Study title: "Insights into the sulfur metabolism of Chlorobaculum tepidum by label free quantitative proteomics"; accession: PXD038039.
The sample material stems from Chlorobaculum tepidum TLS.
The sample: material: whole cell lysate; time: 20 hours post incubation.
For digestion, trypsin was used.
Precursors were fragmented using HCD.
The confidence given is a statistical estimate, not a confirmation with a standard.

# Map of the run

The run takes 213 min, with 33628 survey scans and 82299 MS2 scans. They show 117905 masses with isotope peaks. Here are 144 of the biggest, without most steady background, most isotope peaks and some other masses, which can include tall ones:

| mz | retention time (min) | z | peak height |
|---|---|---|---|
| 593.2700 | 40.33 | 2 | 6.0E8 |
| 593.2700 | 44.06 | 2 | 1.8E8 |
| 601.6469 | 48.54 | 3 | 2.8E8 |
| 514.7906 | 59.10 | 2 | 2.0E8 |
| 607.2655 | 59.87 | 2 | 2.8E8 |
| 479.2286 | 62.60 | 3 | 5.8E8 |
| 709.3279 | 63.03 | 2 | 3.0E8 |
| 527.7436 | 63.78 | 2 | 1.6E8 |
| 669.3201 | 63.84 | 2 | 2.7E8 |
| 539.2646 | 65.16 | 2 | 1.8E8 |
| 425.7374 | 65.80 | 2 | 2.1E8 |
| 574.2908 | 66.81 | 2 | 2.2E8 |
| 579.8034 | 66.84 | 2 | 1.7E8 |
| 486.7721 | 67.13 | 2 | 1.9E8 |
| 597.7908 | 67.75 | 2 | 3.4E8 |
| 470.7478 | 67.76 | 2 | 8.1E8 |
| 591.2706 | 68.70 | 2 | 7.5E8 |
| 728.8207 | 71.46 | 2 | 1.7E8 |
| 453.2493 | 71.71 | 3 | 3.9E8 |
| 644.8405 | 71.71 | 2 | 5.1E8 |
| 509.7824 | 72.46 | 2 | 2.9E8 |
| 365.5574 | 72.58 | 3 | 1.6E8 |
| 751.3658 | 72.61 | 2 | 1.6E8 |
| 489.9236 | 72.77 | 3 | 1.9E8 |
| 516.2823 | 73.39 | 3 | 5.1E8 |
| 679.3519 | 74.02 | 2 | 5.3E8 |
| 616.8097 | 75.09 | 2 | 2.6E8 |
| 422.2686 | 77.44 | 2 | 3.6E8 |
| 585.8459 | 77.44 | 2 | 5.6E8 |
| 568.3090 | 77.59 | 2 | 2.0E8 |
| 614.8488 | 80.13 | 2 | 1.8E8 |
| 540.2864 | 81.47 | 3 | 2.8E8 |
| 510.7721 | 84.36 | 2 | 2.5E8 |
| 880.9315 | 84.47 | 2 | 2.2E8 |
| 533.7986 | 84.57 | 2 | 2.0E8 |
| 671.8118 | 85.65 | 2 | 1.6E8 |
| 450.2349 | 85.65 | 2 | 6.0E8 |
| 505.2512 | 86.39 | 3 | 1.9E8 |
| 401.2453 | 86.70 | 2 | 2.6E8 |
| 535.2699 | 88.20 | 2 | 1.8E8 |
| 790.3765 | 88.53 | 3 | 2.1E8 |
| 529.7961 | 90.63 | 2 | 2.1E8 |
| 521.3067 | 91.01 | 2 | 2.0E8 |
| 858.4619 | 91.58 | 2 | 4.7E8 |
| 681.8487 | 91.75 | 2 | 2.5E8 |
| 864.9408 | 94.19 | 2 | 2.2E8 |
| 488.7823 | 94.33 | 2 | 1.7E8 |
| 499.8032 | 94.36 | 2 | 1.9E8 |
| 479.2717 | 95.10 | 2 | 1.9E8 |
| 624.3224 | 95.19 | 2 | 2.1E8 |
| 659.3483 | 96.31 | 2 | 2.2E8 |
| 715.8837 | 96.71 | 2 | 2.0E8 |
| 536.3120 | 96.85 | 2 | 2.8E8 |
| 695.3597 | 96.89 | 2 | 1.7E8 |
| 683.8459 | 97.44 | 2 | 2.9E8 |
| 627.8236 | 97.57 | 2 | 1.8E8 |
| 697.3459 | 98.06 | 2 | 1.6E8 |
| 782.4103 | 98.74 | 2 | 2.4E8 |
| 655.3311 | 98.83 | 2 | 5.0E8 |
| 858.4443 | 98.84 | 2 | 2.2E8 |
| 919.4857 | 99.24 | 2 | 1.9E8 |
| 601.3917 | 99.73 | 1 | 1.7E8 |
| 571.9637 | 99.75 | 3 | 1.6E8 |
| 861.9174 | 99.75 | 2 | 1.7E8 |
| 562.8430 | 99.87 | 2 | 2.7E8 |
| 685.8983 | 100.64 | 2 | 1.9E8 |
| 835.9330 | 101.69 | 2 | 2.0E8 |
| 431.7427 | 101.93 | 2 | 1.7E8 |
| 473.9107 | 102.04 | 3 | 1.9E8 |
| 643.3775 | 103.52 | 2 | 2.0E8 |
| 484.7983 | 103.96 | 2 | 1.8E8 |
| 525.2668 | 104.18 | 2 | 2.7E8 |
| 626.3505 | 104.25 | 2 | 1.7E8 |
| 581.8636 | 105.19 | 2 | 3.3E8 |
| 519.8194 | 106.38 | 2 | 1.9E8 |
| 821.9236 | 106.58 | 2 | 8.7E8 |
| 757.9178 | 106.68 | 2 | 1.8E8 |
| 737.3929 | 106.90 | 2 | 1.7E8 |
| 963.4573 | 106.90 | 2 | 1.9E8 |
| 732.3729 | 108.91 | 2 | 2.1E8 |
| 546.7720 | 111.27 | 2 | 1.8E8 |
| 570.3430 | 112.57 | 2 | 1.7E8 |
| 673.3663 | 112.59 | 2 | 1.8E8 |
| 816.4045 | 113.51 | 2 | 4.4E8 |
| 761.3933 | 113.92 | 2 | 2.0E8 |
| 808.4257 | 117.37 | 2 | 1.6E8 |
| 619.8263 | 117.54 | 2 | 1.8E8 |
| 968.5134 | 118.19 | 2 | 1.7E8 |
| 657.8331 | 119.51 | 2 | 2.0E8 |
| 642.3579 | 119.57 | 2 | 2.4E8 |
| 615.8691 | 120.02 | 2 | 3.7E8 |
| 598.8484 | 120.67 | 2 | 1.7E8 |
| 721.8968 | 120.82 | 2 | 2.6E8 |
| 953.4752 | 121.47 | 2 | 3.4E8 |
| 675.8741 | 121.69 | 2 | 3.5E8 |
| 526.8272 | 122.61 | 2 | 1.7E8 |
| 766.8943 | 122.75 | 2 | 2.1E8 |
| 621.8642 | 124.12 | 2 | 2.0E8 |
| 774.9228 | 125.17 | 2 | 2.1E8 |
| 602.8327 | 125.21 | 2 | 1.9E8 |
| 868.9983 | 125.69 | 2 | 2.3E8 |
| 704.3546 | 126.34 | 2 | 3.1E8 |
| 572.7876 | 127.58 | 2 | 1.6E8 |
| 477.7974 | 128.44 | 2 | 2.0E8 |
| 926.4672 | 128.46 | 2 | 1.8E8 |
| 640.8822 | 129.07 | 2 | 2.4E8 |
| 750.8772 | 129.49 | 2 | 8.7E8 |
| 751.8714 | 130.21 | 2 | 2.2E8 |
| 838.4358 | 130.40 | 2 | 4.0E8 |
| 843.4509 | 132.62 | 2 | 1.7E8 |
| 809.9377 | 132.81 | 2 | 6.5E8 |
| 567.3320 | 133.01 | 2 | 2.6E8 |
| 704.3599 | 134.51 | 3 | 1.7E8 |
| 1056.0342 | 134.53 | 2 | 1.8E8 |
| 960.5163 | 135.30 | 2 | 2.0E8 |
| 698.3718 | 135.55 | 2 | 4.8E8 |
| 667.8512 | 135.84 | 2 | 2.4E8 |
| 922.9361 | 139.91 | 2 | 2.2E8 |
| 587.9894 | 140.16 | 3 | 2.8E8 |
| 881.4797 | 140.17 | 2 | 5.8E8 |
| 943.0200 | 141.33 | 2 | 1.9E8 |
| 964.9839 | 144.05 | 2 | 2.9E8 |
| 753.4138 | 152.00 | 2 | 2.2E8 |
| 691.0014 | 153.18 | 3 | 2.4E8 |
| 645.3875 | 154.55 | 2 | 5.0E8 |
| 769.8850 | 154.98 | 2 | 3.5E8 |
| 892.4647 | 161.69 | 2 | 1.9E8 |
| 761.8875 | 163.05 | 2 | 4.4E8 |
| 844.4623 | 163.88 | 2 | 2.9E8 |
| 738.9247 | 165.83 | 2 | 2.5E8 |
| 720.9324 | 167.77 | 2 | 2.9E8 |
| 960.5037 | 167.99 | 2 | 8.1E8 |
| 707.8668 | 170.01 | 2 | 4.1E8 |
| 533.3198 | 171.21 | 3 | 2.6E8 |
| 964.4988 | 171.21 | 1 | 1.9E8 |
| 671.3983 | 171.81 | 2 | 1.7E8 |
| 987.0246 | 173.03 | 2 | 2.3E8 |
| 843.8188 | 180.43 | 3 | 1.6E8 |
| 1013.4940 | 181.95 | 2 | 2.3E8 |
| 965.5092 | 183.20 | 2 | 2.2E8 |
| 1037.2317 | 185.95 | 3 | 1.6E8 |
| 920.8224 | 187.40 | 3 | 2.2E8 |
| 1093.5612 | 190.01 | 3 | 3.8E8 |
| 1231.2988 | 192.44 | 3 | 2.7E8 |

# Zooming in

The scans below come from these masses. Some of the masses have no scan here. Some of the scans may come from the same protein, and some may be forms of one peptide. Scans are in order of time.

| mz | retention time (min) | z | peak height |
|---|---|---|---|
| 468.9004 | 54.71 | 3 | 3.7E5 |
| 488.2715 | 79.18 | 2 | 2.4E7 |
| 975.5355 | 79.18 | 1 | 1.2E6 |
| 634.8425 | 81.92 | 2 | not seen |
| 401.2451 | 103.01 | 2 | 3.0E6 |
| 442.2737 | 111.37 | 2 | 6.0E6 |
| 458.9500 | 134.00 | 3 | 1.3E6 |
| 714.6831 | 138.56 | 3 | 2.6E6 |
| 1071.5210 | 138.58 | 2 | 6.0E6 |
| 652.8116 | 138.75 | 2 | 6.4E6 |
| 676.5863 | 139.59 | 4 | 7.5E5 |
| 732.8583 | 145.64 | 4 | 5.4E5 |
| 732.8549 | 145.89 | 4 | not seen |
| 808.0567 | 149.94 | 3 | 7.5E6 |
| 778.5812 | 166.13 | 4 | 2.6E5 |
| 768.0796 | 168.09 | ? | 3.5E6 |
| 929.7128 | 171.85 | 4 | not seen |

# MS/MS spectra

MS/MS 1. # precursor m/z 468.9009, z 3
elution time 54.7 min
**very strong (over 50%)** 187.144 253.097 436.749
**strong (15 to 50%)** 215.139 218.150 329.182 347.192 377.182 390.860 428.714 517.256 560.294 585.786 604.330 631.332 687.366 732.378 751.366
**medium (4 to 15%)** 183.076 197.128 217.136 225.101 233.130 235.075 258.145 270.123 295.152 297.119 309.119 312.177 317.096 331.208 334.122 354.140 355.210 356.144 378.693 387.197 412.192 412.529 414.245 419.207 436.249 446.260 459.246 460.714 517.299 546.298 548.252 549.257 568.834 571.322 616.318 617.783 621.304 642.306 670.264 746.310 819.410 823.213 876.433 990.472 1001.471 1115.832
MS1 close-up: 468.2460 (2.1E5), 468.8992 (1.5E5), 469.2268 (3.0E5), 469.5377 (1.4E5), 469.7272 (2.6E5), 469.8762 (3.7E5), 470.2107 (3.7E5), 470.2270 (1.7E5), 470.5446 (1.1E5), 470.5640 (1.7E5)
Sequence: TIEANGSTATFHR
Probability: 0.99
Protein: Methyltransferse, putative (CT2121, Q8KAN5)
Fragment ions: 187.144 [a2], 197.128 [b2-18], 215.139 [b2], 295.152 [y2-17], 312.177 [y2], 459.246 [y3], 560.294 [y4], 631.332 [y5], 732.378 [y6], 819.410 [y7], 876.433 [y8], 990.472 [y9]
Looks chimeric with: WM(ox)SAVEAK, 2+, precursor 469.23. Ions: 218.150 [y2], 334.122 [b2], 347.192 [y3], 446.260 [y4], 517.299 [y5], 604.330 [y6], 751.366 [y7]

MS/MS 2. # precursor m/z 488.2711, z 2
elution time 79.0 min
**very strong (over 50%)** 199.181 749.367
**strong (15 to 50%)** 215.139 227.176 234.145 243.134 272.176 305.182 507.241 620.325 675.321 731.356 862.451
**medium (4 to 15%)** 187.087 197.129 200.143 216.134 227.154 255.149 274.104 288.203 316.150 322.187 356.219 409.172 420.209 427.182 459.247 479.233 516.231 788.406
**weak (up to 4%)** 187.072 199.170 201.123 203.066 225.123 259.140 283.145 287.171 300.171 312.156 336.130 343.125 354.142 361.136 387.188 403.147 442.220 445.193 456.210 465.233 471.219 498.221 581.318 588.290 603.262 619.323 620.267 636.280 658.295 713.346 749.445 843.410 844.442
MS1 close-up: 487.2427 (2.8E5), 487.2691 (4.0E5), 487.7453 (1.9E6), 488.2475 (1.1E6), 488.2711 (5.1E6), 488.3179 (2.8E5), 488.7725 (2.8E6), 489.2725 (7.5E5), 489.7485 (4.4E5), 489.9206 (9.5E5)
Sequence: LLELSDASK
Probability: 0.99
Protein: Uncharacterized protein (CT1711, Q8KBS2)
Fragment ions: 187.072 [internal DA], 199.181 [a2], 201.123 [internal LS], 203.066 [internal SD], 215.139 [internal LE-28], 216.134 [y2-18], 225.123 [internal LE-18], 227.176 [b2], 234.145 [y2], 243.134 [internal LE], 274.104 [internal SDA], 287.171 [y3-18], 305.182 [y3], 316.150 [internal LSD], 356.219 [b3], 361.136 [internal SDAS], 387.188 [internal LSDA], 420.209 [y4], 445.193 [internal ELSD], 507.241 [y5], 620.325 [y6], 731.356 [y7-18], 749.367 [y7], 844.442 [y8-18], 862.451 [y8]

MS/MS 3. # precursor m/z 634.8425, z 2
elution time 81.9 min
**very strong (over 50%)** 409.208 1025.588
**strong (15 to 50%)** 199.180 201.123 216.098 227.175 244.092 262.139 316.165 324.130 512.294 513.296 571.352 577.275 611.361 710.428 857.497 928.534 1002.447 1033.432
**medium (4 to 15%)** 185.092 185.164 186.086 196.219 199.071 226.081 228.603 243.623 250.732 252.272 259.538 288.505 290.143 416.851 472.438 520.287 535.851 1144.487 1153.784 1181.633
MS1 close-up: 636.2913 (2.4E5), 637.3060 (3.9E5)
Sequence: NEPAFVVHTVR
Probability: 0.99
Protein: Sec-independent protein translocase protein TatD, putative (CT1811, Q8KBH6)
Fragment ions: 201.123 [internal TV], 216.098 [a2], 226.081 [b2-18], 244.092 [b2], 316.165 [internal PAF], 512.294 [y4], 513.296 [y9(2+)], 611.361 [y5], 710.428 [y6], 857.497 [y7], 928.534 [y8], 1025.588 [y9]

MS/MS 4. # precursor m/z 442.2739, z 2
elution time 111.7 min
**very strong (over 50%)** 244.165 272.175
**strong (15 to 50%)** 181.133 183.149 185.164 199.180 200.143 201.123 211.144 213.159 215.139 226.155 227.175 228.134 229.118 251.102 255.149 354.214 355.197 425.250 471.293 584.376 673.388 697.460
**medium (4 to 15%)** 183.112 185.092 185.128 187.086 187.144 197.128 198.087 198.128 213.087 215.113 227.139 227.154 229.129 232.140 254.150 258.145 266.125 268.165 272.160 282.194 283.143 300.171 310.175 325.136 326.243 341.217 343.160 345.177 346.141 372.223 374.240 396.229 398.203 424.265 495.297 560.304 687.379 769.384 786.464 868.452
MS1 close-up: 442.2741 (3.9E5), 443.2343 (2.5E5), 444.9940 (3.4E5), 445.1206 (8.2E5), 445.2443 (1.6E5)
Sequence: WLLVQPK
Probability: 0.99
Protein: Bacteriochlorophyllide d C-12(1)-methyltransferase (bchR, Q8KCU0)
Fragment ions: 226.155 [y2-18], 227.139 [y2-17], 244.165 [y2], 272.175 [a2], 300.171 [b2], 326.243 [internal LLV], 341.217 [internal LVQ], 354.214 [y3-18], 355.197 [y3-17], 372.223 [y3], 471.293 [y4], 584.376 [y5], 697.460 [y6]

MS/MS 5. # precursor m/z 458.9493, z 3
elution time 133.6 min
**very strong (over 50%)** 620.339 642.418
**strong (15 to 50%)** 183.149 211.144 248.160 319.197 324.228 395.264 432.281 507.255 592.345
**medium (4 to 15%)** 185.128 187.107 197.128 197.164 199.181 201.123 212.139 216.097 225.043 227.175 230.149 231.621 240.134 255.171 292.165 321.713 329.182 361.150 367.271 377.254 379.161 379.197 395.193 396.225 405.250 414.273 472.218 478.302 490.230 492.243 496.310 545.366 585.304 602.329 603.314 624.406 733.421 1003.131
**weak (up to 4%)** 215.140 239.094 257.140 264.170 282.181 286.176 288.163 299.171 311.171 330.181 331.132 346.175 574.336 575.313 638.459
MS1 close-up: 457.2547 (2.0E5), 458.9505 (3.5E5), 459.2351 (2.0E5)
Sequence: KYSQLIPILATK
Probability: 0.99
Protein: Bacteriochlorophyllide d C-12(1)-methyltransferase (bchR, Q8KCU0)
Fragment ions: 183.149 [internal IP-28], 185.128 [internal LA], 199.181 [internal LI-28], 211.144 [internal IP], 216.097 [internal SQ], 227.175 [internal LI], 230.149 [y2-18], 248.160 [y2], 264.170 [a2], 286.176 [internal LAT], 292.165 [b2], 311.171 [internal SQL-18], 319.197 [y3], 321.713 [y6(2+)], 324.228 [internal LIP], 329.182 [internal SQL], 361.150 [internal YSQ-18], 379.161 [internal YSQ], 379.197 [b3], 395.264 [internal PILA], 414.273 [y4-18], 432.281 [y4], 490.230 [b4-17], 492.243 [internal YSQL], 496.310 [internal PILAT], 507.255 [b4], 545.366 [y5], 592.345 [a5], 602.329 [b5-18], 603.314 [b5-17], 620.339 [b5], 624.406 [y6-18], 642.418 [y6], 733.421 [b6]

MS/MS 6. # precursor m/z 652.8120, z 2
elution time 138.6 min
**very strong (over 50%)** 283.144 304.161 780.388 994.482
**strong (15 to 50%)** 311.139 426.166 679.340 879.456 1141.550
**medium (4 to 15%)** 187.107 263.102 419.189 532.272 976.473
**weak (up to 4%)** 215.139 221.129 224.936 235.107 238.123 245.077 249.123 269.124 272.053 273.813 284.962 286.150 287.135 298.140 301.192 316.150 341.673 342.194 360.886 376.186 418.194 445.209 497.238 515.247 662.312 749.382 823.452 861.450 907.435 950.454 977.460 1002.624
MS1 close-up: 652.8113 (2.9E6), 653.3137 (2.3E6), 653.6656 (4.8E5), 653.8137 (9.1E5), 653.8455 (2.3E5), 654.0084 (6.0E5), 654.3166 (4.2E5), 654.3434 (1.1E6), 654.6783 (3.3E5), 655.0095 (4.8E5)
Sequence: YFDVTFLDER
Probability: 0.99
Protein: Bacteriochlorophyllide d C-12(1)-methyltransferase (bchR, Q8KCU0)
Fragment ions: 221.129 [internal TF-28], 235.107 [internal FD-28], 245.077 [internal DE], 249.123 [internal TF], 263.102 [internal FD], 283.144 [a2], 286.150 [y2-18], 287.135 [y2-17], 298.140 [internal DVT-18], 304.161 [y2], 311.139 [b2], 316.150 [internal DVT], 376.186 [internal FLD], 419.189 [y3], 426.166 [b3], 515.247 [y4-17], 532.272 [y4], 662.312 [y5-17], 679.340 [y5], 780.388 [y6], 861.450 [y7-18], 879.456 [y7], 976.473 [y8-18], 977.460 [y8-17], 994.482 [y8], 1141.550 [y9]

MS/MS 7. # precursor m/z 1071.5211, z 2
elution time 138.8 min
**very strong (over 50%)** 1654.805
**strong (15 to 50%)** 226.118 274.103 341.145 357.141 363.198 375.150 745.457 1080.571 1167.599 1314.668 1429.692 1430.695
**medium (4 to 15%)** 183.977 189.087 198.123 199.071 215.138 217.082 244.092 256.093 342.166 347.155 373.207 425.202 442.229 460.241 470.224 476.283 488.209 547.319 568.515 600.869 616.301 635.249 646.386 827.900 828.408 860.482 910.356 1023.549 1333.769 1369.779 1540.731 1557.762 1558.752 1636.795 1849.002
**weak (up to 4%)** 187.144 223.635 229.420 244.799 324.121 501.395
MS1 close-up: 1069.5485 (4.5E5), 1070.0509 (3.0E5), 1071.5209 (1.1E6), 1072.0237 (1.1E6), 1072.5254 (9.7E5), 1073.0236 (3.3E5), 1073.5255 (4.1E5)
Sequence: TGDTIPQDFSGYDVVAITSR
Probability: 0.98
Protein: Bacteriochlorophyllide d C-12(1)-methyltransferase (bchR, Q8KCU0)
Fragment ions: 187.144 [internal TI-28], 189.087 [internal TS], 198.123 [internal PQ-28], 199.071 [internal DT-18], 215.138 [internal TI], 217.082 [internal DT], 226.118 [internal PQ], 244.092 [internal QD], 256.093 [b3-18], 274.103 [b3], 341.145 [internal PQD], 347.155 [a4], 357.141 [b4-18], 363.198 [y3], 373.207 [internal AITS], 375.150 [b4], 470.224 [b5-18], 476.283 [y4], 547.319 [y5], 646.386 [y6], 745.457 [y7], 827.900 [y15(2+)], 860.482 [y8], 1023.549 [y9], 1080.571 [y10], 1167.599 [y11], 1314.668 [y12], 1429.692 [y13], 1430.695 [y13+i], 1540.731 [y14-17], 1557.762 [y14], 1558.752 [y14+i], 1636.795 [y15-18], 1654.805 [y15]

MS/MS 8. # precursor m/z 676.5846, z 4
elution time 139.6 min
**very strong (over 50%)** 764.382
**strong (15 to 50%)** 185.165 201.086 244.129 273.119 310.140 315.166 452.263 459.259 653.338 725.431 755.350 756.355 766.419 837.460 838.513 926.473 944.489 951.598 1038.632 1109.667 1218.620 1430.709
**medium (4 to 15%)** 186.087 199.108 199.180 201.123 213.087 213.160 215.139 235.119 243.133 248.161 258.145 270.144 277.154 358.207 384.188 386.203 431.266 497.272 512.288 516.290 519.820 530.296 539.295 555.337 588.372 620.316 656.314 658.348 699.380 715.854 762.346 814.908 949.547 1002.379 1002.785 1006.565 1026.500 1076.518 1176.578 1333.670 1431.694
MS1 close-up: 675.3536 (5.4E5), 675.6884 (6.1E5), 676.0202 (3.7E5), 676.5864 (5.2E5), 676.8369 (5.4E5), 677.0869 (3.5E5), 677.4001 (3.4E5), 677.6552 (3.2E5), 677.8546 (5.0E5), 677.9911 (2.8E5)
Sequence: ASNLKPMTTMTPPDFSFALNSPHAK
Probability: 0.99
Protein: Bacteriochlorophyllide d C-12(1)-methyltransferase (bchR, Q8KCU0)
Fragment ions: 201.123 [y2-17], 273.119 [b3], 310.140 [internal PPD], 315.166 [internal SNL], 358.207 [a4], 386.203 [b4], 452.263 [y4], 497.272 [b5-17], 539.295 [y5], 653.338 [y6], 715.854 [y13(2+)], 764.382 [y14(2+)], 766.419 [y7], 814.908 [y15(2+)], 837.460 [y8], 926.473 [b9-18], 944.489 [b9], 1176.578 [b11], 1218.620 [y11], 1430.709 [y13]

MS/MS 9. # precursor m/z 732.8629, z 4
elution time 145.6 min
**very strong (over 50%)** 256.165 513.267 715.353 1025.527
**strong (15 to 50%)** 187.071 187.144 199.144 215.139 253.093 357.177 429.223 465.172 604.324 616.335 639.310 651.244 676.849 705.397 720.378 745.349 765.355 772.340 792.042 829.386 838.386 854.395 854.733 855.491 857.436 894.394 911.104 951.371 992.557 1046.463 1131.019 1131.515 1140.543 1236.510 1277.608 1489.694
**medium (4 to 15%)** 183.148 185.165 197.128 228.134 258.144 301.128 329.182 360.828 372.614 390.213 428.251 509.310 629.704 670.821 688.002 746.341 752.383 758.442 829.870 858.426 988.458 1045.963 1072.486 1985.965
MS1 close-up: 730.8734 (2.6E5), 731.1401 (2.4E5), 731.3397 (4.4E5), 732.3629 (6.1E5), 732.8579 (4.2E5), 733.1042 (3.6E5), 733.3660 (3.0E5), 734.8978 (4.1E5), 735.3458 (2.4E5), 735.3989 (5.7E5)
Sequence: VVGIGEIGLDYHWPDHDPAHQQAAFR
Probability: 0.99
Protein: Sec-independent protein translocase protein TatD, putative (CT1811, Q8KBH6)
Fragment ions: 187.071 [internal GE], 199.144 [b2], 228.134 [internal GIG], 253.093 [internal DH], 256.165 [b3], 301.128 [internal YH], 357.177 [internal GIGE], 429.223 [y7(2+)], 465.172 [internal PDHD], 513.267 [y9(2+)], 639.310 [y11(2+)], 720.378 [y6], 745.349 [y13(2+)], 792.042 [y20(3+)], 829.386 [y14-18(2+)], 829.870 [y14-17(2+)], 838.386 [y14(2+)], 857.436 [y7], 988.458 [y16(2+)], 1025.527 [y9], 1045.963 [y17(2+)], 1046.463 [y17(2+)+i], 1131.019 [y19(2+)], 1131.515 [y19(2+)+i], 1140.543 [y10], 1277.608 [y11], 1489.694 [y13]

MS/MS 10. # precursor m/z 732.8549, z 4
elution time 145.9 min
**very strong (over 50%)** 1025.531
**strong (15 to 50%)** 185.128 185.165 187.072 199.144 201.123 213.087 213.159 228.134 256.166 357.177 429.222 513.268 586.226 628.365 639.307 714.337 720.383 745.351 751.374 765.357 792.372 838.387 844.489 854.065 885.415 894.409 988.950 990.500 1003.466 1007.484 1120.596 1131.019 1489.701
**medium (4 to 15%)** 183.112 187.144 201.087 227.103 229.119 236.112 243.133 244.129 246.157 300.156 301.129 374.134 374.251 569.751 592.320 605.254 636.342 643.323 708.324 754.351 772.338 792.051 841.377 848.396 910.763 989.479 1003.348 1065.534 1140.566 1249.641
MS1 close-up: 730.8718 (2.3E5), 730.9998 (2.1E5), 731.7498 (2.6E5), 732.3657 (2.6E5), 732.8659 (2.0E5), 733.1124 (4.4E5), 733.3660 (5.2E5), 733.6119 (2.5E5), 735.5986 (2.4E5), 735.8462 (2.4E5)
Same precursor as scan 9 and at about the same time. The peaks in common include that scan's y9(2+), y10, y11(2+), y13, y13(2+), y14(2+), y19(2+) and y20(3+).
Sequence: VVGIGEIGLDYHWPDHDPAHQQAAFR
Probability: 0.90
Protein: Sec-independent protein translocase protein TatD, putative (CT1811, Q8KBH6)
Fragment ions: 199.144 [b2], 228.134 [internal GIG], 256.166 [b3], 300.156 [internal IGE], 357.177 [internal GIGE], 429.222 [y7(2+)], 513.268 [y9(2+)], 592.320 [y5], 639.307 [y11(2+)], 720.383 [y6], 745.351 [y13(2+)], 754.351 [y19(3+)], 792.051 [y20(3+)], 838.387 [y14(2+)], 854.065 [y22(3+)], 910.763 [y24(3+)], 1025.531 [y9], 1131.019 [y19(2+)], 1140.566 [y10], 1489.701 [y13]

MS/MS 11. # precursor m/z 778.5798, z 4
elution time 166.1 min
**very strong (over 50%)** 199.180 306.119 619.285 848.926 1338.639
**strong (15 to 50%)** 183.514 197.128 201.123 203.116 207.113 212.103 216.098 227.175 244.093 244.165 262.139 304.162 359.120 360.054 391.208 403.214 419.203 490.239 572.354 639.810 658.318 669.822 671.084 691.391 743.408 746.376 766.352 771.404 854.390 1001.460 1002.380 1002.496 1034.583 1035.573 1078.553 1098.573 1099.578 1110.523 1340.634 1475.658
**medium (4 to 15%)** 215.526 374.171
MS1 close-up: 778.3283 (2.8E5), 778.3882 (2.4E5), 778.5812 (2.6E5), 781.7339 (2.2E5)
Sequence: no confident match

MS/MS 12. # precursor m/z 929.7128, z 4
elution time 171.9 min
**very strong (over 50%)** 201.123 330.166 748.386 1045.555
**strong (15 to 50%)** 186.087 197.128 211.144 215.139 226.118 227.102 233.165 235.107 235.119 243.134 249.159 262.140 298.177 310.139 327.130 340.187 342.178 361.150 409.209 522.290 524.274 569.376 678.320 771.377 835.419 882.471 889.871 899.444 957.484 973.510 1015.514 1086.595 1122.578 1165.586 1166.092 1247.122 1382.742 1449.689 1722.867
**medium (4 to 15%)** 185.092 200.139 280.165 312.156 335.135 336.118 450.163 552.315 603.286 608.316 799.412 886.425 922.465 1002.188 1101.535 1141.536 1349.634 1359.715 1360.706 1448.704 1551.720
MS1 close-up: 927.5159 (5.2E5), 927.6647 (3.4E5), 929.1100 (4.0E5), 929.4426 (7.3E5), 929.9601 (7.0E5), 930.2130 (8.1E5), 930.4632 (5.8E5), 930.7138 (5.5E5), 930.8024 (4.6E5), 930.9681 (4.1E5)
Sequence: SIELANGYDFIYSNVGLHPHETNVPLSPELFDK
Probability: 0.90
Protein: Sec-independent protein translocase protein TatD, putative (CT1811, Q8KBH6)
Fragment ions: 201.123 [b2], 262.140 [y2], 280.165 [internal PLS-18], 298.177 [internal PLS], 312.156 [b3-18], 330.166 [b3], 335.135 [internal NGY], 336.118 [internal GYD], 340.187 [internal PEL], 409.209 [y3], 450.163 [internal NGYD], 522.290 [y4], 524.274 [internal PLSPE], 678.320 [internal PHETNV], 748.386 [y6], 835.419 [y7], 1015.514 [y18(2+)], 1045.555 [y9], 1165.586 [y21(2+)], 1166.092 [y21(2+)+i], 1247.122 [y22(2+)], 1359.715 [y12], 1722.867 [y15]

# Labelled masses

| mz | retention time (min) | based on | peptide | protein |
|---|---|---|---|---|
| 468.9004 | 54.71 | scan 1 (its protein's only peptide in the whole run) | TIEANGSTATFHR | Methyltransferse, putative (Q8KAN5) (rests on one peptide) |
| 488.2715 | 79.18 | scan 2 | LLELSDASK | Uncharacterized protein (Q8KBS2) |
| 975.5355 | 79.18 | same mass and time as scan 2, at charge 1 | LLELSDASK | Uncharacterized protein (Q8KBS2) |
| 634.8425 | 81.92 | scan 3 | NEPAFVVHTVR | Sec-independent protein translocase protein TatD, putative (Q8KBH6) |
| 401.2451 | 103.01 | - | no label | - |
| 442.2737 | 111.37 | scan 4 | WLLVQPK | bchR |
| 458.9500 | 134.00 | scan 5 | KYSQLIPILATK | bchR |
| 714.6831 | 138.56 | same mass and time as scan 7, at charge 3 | TGDTIPQDFSGYDVVAITSR | bchR |
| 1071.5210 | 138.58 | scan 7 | TGDTIPQDFSGYDVVAITSR | bchR |
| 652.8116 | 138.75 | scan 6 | YFDVTFLDER | bchR |
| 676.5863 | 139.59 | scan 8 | ASNLKPMTTMTPPDFSFALNSPHAK | bchR |
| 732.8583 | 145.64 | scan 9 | VVGIGEIGLDYHWPDHDPAHQQAAFR | Sec-independent protein translocase protein TatD, putative (Q8KBH6) |
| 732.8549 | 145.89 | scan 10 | VVGIGEIGLDYHWPDHDPAHQQAAFR | Sec-independent protein translocase protein TatD, putative (Q8KBH6) |
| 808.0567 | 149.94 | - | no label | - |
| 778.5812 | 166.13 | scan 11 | no label | - |
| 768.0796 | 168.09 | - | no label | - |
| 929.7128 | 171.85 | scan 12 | SIELANGYDFIYSNVGLHPHETNVPLSPELFDK | Sec-independent protein translocase protein TatD, putative (Q8KBH6) |

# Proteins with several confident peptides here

- Scans 3, 9, 10 and 12: 3 peptides of Sec-independent protein translocase protein TatD, putative (CT1811, Q8KBH6). These scans cover residues 50-82, 92-117 and 221-231 of its 259 residues.
- Scans 4, 5, 6, 7 and 8: 5 peptides of Bacteriochlorophyllide d C-12(1)-methyltransferase (bchR, Q8KCU0). These scans cover residues 24-30, 58-87 and 156-192 of its 456 residues.